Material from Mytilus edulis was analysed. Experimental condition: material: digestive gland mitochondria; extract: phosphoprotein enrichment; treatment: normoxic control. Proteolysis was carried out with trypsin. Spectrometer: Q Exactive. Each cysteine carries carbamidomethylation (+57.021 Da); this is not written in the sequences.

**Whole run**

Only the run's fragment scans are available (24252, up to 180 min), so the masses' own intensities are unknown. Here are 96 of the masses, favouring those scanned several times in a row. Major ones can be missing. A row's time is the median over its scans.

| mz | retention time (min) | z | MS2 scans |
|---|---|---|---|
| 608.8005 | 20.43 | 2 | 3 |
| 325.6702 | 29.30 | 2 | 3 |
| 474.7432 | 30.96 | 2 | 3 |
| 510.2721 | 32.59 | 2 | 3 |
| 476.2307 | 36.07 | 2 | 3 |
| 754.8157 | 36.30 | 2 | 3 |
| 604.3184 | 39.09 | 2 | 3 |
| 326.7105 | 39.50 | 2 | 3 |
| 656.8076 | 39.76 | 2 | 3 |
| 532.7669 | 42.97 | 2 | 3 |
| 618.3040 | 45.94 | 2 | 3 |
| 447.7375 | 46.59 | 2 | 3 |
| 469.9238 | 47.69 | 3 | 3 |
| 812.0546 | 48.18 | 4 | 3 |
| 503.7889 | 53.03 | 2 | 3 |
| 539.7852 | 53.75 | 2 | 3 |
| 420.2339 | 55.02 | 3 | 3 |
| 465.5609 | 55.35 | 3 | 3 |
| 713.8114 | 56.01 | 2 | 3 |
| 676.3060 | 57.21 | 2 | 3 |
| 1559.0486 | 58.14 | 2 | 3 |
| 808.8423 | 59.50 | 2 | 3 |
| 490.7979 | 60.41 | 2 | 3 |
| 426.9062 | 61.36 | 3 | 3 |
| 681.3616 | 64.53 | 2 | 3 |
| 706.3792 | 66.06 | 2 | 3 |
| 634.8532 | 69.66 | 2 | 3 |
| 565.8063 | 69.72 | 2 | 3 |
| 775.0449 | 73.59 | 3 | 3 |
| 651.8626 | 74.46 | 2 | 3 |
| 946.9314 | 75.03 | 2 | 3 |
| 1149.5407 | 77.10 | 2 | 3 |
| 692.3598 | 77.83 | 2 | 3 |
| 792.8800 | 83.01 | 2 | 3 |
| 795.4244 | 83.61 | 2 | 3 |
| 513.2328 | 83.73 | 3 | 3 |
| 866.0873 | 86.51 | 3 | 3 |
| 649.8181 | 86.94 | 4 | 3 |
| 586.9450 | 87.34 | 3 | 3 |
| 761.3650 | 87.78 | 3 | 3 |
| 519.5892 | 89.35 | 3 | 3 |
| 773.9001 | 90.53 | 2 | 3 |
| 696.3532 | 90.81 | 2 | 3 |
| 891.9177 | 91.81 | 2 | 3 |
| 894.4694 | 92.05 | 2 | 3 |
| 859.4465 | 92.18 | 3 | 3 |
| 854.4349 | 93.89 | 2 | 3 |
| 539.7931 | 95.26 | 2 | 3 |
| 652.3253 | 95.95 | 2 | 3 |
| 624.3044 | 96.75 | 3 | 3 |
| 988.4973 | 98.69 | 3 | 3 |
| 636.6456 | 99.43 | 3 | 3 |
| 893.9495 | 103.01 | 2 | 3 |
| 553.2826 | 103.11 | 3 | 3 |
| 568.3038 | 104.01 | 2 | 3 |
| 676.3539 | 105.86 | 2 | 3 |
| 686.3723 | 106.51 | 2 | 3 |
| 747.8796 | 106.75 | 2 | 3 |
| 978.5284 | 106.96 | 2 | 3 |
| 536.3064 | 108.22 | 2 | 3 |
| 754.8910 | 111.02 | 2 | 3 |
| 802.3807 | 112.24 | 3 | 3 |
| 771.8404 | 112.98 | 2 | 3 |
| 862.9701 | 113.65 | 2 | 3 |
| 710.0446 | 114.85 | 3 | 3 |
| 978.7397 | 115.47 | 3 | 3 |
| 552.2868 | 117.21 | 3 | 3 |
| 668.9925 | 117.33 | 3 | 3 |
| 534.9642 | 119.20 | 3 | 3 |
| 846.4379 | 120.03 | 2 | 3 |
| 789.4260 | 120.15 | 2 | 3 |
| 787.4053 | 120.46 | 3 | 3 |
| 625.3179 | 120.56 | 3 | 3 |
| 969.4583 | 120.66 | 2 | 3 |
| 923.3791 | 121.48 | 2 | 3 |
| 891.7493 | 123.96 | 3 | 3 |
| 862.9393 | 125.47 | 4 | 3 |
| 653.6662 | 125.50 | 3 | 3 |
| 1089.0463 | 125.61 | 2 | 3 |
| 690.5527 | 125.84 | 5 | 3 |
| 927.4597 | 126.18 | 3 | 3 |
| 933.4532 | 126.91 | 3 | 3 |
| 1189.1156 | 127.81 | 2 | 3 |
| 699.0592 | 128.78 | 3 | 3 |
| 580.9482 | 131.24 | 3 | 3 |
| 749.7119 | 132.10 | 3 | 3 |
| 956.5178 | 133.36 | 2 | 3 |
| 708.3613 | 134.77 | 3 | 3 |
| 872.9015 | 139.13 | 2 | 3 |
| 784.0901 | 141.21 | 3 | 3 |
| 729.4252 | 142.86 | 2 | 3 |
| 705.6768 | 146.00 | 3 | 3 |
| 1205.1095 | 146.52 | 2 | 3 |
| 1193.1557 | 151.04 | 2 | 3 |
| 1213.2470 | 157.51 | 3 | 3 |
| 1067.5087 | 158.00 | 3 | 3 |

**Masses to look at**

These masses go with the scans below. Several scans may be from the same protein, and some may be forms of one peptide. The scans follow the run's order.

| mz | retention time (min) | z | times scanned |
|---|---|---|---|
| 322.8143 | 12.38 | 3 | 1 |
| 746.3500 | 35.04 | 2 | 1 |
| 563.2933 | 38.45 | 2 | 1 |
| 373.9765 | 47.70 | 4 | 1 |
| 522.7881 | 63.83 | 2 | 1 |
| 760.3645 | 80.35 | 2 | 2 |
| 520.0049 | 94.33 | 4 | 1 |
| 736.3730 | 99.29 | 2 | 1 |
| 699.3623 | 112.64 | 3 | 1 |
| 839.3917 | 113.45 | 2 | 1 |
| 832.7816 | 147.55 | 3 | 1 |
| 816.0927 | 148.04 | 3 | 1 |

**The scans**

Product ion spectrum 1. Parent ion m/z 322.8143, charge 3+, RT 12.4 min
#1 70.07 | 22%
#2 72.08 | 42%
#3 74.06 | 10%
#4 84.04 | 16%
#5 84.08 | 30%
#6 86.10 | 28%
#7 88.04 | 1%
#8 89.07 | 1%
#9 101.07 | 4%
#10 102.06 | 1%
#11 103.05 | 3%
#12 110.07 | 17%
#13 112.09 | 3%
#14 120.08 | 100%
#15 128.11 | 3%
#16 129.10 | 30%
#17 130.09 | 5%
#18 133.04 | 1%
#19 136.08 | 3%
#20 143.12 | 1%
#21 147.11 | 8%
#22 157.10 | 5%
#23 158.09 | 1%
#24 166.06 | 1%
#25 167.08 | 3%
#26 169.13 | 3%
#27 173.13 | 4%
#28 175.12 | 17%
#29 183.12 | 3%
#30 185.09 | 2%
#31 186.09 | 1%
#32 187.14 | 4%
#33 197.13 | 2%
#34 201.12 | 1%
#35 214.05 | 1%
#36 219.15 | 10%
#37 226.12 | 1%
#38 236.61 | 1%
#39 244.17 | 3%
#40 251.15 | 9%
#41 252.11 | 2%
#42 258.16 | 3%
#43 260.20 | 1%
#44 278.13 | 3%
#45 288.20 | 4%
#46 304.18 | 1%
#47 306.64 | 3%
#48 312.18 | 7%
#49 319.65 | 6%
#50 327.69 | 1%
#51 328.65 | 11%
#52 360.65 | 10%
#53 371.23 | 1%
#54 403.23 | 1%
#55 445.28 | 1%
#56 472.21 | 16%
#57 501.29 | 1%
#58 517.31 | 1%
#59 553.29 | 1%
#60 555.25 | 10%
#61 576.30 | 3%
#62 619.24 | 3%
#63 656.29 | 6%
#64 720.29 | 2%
Putative peptide: FVTM[Oxidation]CHR
Probability correct: 99%
Assignments: 175.12 y1, 312.18 y2, 472.21 y3, 236.61 y3^2+, 619.24 y4, 720.29 y5, 360.65 y5^2+, 158.09 y1-17, 555.25 y4-64, 656.29 y5-64, 328.65 y5-64^2+, 219.15 a2, 173.13 internal VT-28, 201.12 internal VT, 72.08 imm(V), 74.06 imm(T), 110.07 imm(H), 112.09 imm(R-17), 120.08 imm(F), 133.04 imm(C(cam))

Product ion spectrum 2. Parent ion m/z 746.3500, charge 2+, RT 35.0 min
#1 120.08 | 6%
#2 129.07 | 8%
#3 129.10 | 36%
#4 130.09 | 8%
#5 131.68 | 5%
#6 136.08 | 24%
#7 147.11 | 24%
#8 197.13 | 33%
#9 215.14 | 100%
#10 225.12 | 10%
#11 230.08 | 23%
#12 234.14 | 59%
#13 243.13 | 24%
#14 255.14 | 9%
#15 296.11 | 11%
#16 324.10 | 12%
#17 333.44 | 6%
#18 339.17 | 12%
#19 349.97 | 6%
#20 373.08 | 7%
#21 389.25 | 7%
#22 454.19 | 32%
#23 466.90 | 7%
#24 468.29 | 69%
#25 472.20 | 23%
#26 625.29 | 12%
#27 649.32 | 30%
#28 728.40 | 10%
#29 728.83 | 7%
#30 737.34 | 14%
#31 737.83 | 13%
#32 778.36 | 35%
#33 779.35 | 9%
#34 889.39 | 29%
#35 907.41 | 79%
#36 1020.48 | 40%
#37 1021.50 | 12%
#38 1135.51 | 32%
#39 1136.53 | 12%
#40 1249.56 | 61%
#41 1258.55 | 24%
Putative peptide: EINDIEEGRSDSK
Probability correct: 99%
Assignments: 147.11 y1, 234.14 y2, 649.32 y6, 778.36 y7, 907.41 y8, 1020.48 y9, 1135.51 y10, 1249.56 y11, 625.29 y11^2+, 243.13 b2, 472.20 b4, 1258.55 b11, 129.10 y1-18, 130.09 y1-17, 889.39 y8-18, 225.12 b2-18, 339.17 b3-18, 454.19 b4-18, 215.14 a2, 737.34 p-18^2+, 737.83 p-17^2+, 230.08 internal ND

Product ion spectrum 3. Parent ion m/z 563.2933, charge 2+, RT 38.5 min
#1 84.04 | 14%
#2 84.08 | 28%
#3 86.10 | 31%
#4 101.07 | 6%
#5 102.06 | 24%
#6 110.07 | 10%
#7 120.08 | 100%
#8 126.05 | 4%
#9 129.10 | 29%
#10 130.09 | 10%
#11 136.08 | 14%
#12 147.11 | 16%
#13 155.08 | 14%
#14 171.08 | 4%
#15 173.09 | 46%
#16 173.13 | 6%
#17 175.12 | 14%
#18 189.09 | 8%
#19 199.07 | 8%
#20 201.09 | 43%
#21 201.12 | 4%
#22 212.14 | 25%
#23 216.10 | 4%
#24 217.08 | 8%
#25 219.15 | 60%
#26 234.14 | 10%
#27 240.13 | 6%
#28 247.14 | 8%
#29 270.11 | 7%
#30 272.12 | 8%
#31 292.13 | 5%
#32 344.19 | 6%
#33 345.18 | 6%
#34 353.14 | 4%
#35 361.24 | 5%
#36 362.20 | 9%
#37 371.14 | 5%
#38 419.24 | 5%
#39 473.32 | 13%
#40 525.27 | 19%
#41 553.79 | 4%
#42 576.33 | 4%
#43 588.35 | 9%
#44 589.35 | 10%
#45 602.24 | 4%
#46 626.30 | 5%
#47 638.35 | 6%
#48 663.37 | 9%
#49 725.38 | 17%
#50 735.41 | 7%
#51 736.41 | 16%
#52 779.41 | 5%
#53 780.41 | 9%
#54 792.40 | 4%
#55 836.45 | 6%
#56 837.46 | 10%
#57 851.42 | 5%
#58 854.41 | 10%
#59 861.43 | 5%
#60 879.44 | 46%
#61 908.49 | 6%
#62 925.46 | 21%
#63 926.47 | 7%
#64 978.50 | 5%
Putative peptide: FVSESTNTLK
Probability correct: 99%
Assignments: 147.11 y1, 361.24 y3, 576.33 y5, 663.37 y6, 792.40 y7, 879.44 y8, 978.50 y9, 247.14 b2, 129.10 y1-18, 130.09 y1-17, 861.43 y8-18, 219.15 a2, 84.04 imm(E-18), 84.08 imm(K-17), 86.10 imm(L/I), 102.06 imm(E), 120.08 imm(F)

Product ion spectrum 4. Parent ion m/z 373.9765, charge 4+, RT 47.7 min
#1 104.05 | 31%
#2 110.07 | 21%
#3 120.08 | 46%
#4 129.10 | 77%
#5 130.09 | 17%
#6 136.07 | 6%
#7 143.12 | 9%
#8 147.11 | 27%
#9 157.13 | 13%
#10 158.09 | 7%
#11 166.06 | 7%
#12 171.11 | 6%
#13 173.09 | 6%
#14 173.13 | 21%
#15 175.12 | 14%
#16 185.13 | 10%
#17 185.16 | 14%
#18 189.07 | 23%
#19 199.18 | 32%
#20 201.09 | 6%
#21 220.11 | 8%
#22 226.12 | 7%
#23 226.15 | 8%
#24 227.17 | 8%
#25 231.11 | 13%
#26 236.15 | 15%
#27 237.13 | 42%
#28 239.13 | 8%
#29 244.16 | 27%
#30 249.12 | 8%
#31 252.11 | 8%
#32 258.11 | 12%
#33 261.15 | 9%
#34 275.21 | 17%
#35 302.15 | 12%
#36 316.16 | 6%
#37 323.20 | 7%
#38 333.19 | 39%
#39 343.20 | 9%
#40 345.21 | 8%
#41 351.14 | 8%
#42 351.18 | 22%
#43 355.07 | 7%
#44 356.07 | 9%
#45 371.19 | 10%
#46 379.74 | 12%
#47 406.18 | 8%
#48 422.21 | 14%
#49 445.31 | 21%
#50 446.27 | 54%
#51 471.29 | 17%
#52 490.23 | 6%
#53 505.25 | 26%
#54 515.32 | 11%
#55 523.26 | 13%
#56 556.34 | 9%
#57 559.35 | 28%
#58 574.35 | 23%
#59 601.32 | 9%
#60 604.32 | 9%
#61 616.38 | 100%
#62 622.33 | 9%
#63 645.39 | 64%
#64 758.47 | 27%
Putative peptide: VHNATVILAEGLKK
Probability correct: 99%
Assignments: 147.11 y1, 275.21 y2, 445.31 y4, 574.35 y5, 645.39 y6, 323.20 y6^2+, 758.47 y7, 379.74 y7^2+, 237.13 b2, 351.18 b3, 422.21 b4, 523.26 b5, 622.33 b6, 129.10 y1-18, 130.09 y1-17, 556.34 y5-18, 505.25 b5-18, 604.32 b6-18, 258.11 internal AEG, 371.19 internal LAEG, 110.07 imm(H)

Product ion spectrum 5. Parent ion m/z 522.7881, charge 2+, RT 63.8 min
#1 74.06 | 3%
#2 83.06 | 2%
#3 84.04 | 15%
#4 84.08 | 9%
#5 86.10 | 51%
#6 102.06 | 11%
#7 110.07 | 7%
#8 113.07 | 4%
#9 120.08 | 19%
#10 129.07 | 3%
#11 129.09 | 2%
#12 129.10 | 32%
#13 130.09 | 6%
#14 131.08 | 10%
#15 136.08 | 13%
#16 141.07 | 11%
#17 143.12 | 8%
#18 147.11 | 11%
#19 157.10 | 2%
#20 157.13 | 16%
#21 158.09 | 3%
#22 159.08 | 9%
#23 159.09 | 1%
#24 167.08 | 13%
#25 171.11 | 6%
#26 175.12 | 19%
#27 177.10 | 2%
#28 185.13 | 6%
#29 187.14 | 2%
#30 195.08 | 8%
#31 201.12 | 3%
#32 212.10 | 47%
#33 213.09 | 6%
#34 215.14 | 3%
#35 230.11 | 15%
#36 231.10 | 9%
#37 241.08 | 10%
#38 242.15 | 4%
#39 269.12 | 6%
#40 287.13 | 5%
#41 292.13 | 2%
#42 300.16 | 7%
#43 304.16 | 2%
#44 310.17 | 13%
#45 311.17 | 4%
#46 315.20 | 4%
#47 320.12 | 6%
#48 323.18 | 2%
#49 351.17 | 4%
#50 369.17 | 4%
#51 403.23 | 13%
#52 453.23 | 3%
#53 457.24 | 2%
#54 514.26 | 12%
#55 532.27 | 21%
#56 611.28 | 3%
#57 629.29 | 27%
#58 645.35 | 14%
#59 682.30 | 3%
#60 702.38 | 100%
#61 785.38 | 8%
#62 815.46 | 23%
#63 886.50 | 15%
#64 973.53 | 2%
Putative peptide: ASALGIEVER
Probability correct: 99%
Assignments: 175.12 y1, 304.16 y2, 403.23 y3, 532.27 y4, 645.35 y5, 323.18 y5^2+, 702.38 y6, 815.46 y7, 886.50 y8, 973.53 y9, 159.08 b2, 230.11 b3, 158.09 y1-17, 287.13 y2-17, 514.26 y4-18, 141.07 b2-18, 212.10 b3-18, 131.08 a2, 143.12 internal LG-28, 157.13 internal AL-28, 171.11 internal LG, 185.13 internal AL, 242.15 internal ALG, 300.16 internal GIE, 84.04 imm(E-18), 86.10 imm(L/I), 102.06 imm(E)

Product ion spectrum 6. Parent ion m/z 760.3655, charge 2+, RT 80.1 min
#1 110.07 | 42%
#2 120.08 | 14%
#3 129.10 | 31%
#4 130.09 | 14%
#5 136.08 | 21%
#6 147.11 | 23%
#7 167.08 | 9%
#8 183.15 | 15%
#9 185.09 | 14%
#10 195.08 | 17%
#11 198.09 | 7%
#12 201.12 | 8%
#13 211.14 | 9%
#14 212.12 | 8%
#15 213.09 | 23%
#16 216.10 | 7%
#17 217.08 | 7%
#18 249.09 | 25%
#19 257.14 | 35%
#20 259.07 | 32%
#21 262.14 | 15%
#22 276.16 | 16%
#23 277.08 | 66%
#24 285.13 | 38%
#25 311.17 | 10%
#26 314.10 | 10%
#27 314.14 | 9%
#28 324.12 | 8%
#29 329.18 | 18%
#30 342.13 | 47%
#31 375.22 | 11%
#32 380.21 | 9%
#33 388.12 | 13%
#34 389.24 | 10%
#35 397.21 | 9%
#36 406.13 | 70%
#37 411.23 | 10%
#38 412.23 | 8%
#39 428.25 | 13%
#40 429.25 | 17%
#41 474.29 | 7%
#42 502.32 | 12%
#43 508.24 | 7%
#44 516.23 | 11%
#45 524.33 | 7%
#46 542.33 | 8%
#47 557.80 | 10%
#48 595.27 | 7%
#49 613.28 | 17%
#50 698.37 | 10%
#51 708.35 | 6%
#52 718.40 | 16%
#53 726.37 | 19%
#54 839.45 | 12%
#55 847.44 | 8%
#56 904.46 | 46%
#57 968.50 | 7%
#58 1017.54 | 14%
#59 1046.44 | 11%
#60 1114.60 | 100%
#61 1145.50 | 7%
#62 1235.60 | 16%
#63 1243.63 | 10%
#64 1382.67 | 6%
Putative peptide: M[Oxidation]EEPLGETDLIEK
Probability correct: 99%
Assignments: 147.11 y1, 276.16 y2, 389.24 y3, 502.32 y4, 718.40 y6, 847.44 y7, 904.46 y8, 1017.54 y9, 1114.60 y10, 557.80 y10^2+, 1243.63 y11, 277.08 b2, 406.13 b3, 129.10 y1-18, 130.09 y1-17, 213.09 b2-64, 259.07 b2-18, 342.13 b3-64, 388.12 b3-18, 249.09 a2, 183.15 internal PL-28, 211.14 internal PL, 217.08 internal TD, 397.21 internal EPLG, 613.28 internal PLGETD

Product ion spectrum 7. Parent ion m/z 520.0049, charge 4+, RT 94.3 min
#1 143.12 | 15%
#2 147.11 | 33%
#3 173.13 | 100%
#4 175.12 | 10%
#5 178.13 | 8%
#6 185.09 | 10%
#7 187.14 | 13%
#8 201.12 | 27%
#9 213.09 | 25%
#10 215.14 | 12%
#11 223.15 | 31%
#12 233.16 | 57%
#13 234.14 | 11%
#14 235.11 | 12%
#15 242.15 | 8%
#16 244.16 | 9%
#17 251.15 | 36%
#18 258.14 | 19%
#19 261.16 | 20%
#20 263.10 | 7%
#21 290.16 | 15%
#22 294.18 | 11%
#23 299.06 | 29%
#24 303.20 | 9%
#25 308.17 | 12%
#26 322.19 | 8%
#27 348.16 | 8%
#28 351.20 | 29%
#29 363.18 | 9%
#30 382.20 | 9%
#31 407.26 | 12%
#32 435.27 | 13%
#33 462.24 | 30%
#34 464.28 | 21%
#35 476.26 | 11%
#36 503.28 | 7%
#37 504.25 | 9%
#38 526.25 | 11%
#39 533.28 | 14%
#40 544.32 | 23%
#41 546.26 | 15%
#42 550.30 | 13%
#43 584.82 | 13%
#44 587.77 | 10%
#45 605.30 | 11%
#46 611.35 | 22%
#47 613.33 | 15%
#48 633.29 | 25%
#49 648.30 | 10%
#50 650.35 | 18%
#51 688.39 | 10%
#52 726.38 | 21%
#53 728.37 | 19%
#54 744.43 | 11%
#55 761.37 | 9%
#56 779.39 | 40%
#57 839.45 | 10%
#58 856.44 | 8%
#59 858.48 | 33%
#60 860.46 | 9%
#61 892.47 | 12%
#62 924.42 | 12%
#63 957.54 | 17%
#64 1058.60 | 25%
Putative peptide: HIGPGADEKGEM[Oxidation]LDFLGFK
Probability correct: 99%
Assignments: 147.11 y1, 294.18 y2, 351.20 y3, 464.28 y4, 611.35 y5, 726.38 y6, 839.45 y7, 251.15 b2, 308.17 b3, 462.24 b5, 533.28 b6, 648.30 b7, 546.26 b11^2+, 290.16 b3-18, 258.14 b6-18^2+, 223.15 a2

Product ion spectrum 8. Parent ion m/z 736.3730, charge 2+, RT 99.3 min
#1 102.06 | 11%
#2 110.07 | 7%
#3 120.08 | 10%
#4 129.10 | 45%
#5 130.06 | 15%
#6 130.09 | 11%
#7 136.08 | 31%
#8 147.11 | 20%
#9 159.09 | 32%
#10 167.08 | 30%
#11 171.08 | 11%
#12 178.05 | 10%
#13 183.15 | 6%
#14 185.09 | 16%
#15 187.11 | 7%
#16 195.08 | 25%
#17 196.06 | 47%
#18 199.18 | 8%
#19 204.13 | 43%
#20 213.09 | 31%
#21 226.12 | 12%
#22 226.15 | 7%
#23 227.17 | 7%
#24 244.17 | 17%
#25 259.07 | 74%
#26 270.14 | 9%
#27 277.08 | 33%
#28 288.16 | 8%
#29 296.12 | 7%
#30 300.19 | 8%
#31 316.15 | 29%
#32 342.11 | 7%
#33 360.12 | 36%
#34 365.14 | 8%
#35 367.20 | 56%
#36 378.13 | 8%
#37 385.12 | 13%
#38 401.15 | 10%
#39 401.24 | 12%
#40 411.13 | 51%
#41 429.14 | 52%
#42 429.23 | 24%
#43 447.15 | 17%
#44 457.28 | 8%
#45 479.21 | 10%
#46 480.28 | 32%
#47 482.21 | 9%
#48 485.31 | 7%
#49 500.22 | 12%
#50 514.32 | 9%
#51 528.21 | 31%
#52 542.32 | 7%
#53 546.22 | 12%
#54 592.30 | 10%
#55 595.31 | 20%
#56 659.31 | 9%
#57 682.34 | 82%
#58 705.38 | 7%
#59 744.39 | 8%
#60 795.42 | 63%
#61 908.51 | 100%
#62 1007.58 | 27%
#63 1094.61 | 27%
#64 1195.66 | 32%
Putative peptide: EM[Oxidation]TSVLISDLYGK
Probability correct: 99%
Assignments: 147.11 y1, 204.13 y2, 367.20 y3, 480.28 y4, 595.31 y5, 682.34 y6, 795.42 y7, 908.51 y8, 1007.58 y9, 1094.61 y10, 1195.66 y11, 277.08 b2, 378.13 b3, 129.10 y1-18, 130.09 y1-17, 187.11 y2-17, 213.09 b2-64, 259.07 b2-18, 360.12 b3-18, 447.15 b4-18, 546.22 b5-18, 659.31 b6-18, 102.06 a1, 199.18 internal LI-28, 227.17 internal LI, 270.14 internal TSV-18, 288.16 internal TSV, 300.19 internal SVL, 316.15 internal ISD, 401.24 internal TSVL, 429.23 internal LISD, 479.21 internal SDLY, 136.08 imm(Y)

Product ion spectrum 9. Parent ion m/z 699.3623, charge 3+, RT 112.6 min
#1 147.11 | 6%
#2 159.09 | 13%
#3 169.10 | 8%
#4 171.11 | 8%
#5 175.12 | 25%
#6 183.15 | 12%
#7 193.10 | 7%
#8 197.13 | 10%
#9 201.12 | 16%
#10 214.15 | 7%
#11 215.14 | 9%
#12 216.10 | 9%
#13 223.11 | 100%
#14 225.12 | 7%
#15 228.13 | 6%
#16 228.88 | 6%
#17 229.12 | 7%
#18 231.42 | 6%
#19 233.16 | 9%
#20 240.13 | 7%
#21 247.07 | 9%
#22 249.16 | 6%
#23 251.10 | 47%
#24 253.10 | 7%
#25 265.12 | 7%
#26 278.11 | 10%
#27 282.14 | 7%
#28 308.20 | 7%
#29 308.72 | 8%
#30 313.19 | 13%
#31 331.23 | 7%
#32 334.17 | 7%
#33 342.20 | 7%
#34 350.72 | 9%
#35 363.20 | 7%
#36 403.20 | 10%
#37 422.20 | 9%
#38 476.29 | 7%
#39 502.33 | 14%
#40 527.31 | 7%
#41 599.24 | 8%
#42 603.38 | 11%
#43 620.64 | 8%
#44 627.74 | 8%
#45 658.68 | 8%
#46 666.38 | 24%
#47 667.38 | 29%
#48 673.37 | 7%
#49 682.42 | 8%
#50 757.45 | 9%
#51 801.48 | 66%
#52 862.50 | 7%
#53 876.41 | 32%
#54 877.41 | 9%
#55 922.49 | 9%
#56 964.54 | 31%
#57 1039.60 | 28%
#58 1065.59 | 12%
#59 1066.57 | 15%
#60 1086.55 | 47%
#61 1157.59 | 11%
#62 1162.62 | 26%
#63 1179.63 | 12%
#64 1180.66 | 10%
Putative peptide: SYIGIGYYNTYTPTTILR
Probability correct: 99%
Assignments: 175.12 y1, 502.33 y4, 603.38 y5, 350.72 y6^2+, 801.48 y7, 964.54 y8, 1065.59 y9, 1179.63 y10, 251.10 b2, 682.42 y6-18, 403.20 b4-18, 223.11 a2, 171.11 internal IG, 197.13 internal TI-18, 215.14 internal TI, 216.10 internal NT, 228.13 internal GIG, 265.12 internal TY, 278.11 internal YN, 334.17 internal YIG

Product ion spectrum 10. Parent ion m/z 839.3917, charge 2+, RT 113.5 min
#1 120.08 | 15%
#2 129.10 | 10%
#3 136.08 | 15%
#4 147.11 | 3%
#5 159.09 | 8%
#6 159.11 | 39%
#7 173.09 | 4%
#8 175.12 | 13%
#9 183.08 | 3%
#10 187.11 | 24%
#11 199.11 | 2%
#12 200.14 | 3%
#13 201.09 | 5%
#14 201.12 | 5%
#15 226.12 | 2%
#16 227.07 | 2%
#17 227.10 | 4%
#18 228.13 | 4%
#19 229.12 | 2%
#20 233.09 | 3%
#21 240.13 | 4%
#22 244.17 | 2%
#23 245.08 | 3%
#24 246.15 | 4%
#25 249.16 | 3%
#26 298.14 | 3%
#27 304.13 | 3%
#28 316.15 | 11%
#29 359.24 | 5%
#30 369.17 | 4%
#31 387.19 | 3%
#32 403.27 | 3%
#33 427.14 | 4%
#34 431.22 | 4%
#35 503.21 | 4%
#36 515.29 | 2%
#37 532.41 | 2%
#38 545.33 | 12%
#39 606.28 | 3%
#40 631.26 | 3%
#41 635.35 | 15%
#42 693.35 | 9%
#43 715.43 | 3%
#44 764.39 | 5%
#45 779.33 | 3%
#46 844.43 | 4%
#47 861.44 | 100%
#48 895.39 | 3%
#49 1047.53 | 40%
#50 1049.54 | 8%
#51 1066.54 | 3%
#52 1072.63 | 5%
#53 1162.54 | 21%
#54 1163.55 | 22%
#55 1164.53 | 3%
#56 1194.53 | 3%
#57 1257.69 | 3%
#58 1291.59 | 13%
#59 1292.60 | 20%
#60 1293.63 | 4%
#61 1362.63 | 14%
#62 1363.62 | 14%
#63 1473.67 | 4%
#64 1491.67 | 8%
Putative peptide: SVEAQ[Deamidated]DWPEFELAR
Probability correct: 98%
Assignments: 175.12 y1, 246.15 y2, 359.24 y3, 635.35 y5, 764.39 y6, 861.44 y7, 431.22 y7^2+, 1047.53 y8, 1162.54 y9, 1291.59 y10, 1362.63 y11, 1491.67 y12, 187.11 b2, 316.15 b3, 387.19 b4, 631.26 b6, 844.43 y7-17, 1473.67 y12-18, 298.14 b3-18, 369.17 b4-18, 159.11 a2, 173.09 internal EA-28, 183.08 internal EA-18, 199.11 internal PE-28, 201.09 internal EA, 201.12 internal VE-28, 227.10 internal PE, 229.12 internal VE, 245.08 internal Q[Deamidated]D, 503.21 internal PEFE, 120.08 imm(F), 159.09 imm(W), 1163.55 y9 iso1, 1292.60 y10 iso1, 1363.62 y11 iso1

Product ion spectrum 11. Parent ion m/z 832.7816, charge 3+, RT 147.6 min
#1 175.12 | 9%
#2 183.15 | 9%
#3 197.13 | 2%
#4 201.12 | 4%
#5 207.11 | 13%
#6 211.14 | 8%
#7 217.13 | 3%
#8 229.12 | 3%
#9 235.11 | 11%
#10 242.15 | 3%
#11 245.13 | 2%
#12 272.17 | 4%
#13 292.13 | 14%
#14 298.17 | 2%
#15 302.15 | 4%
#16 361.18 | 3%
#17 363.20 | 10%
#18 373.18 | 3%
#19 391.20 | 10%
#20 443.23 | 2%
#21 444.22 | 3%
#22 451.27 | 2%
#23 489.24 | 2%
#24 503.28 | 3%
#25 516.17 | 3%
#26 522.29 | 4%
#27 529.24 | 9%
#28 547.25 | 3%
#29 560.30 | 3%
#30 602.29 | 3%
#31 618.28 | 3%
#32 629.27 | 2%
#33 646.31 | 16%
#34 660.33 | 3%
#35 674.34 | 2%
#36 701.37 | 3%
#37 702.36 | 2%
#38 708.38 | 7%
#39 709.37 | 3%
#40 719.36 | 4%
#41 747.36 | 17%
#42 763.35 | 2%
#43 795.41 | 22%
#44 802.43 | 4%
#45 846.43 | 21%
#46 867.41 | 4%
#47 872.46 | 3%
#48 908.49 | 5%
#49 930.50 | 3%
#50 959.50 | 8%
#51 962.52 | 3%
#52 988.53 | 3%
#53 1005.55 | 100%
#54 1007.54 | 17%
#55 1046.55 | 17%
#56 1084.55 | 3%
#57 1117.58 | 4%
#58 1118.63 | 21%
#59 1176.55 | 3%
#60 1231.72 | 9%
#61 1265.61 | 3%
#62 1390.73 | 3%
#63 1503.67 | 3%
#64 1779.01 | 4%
Putative peptide: SFGVVSAAPFGSSAILPISWAYIR
Probability correct: 99%
Assignments: 175.12 y1, 451.27 y3, 522.29 y4, 708.38 y5, 795.41 y6, 908.49 y7, 1005.55 y8, 1118.63 y9, 1231.72 y10, 235.11 b2, 292.13 b3, 391.20 b4, 719.36 b8, 1265.61 b14, 988.53 y8-17, 373.18 b4-18, 207.11 a2, 363.20 a4, 183.15 internal LP-28, 201.12 internal IS, 211.14 internal LP, 217.13 internal PF-28, 245.13 internal PF, 298.17 internal PIS, 302.15 internal PFG, 547.25 internal PFGSSA

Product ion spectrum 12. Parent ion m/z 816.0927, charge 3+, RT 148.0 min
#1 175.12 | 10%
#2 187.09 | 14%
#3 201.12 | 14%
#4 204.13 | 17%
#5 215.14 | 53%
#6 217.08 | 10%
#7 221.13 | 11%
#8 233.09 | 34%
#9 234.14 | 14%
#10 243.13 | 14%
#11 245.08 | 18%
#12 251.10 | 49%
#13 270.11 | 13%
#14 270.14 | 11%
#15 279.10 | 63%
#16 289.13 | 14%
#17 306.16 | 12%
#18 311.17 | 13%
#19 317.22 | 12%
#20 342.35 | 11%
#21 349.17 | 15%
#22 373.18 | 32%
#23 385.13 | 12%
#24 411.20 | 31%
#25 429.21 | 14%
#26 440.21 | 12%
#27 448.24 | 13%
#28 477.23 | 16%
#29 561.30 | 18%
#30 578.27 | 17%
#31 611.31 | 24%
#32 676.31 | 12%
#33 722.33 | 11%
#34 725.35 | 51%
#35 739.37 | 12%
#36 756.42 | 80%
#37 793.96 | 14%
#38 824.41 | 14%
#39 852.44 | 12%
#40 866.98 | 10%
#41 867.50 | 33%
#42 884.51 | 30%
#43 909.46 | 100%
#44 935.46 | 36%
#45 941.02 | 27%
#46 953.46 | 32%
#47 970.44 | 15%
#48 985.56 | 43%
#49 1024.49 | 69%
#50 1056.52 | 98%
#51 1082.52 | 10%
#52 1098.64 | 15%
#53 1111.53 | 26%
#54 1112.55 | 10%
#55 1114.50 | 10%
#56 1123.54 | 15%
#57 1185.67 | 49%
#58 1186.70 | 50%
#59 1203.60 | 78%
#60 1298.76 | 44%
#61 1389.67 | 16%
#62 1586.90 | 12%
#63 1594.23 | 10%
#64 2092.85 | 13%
Putative peptide: YDEGTFFSSILSLTKPVNELGK via the M+1 peak
Probability correct: 90%
Assignments: 204.13 y2, 317.22 y3, 756.42 y7, 884.51 y8, 985.56 y9, 1098.64 y10, 1185.67 y11, 1298.76 y12, 866.98 y16^2+, 279.10 b2, 1112.55 b20-18^2+, 251.10 a2, 311.17 internal PVN, 440.21 internal PVNE

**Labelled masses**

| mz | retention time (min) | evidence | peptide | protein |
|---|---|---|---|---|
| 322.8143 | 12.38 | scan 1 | FVTM[Oxidation]CHR | Programmed cell death protein 4 (A0A8S3T5C1) |
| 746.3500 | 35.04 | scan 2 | EINDIEEGRSDSK | Glycine cleavage system P protein (A0A8S3R8L1) |
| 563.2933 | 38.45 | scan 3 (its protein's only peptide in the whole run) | FVSESTNTLK | Uncharacterized protein (A0A8S3UD98) (rests on one peptide) |
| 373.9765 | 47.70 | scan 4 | VHNATVILAEGLKK | Glycine cleavage system P protein (A0A8S3R8L1) |
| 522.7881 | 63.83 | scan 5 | ASALGIEVER | Glycine cleavage system P protein (A0A8S3R8L1) |
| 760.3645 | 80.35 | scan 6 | M[Oxidation]EEPLGETDLIEK | Glycine cleavage system P protein (A0A8S3R8L1) |
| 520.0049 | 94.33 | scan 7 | HIGPGADEKGEM[Oxidation]LDFLGFK | Glycine cleavage system P protein (A0A8S3R8L1) |
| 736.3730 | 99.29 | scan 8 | EM[Oxidation]TSVLISDLYGK | Programmed cell death protein 4 (A0A8S3T5C1) |
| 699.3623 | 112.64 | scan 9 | SYIGIGYYNTYTPTTILR | Glycine cleavage system P protein (A0A8S3R8L1) |
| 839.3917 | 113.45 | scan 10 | SVEAQ[Deamidated]DWPEFELAR | 3'(2'),5'-bisphosphate nucleotidase 1 (A0A8S3TD23) |
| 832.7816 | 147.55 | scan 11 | SFGVVSAAPFGSSAILPISWAYIR | Glycine cleavage system P protein (A0A8S3R8L1) |
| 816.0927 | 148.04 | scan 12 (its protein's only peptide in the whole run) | YDEGTFFSSILSLTKPVNELGK via the M+1 peak | CADPS (A0A8S3S7D8) (rests on one peptide) |

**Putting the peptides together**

- Scans 1 and 8: 2 peptides of Programmed cell death protein 4 (MEDL_41534, A0A8S3T5C1). These scans cover residues 252-264 and 464-470 of its 524 residues.
- Scans 2, 4, 5, 6, 7, 9 and 11: 7 peptides of Glycine cleavage system P protein (MEDL_18607, A0A8S3R8L1). These scans cover residues 49-67, 89-101, 114-131, 219-228, 393-406, 781-804 and 878-890 of its 973 residues.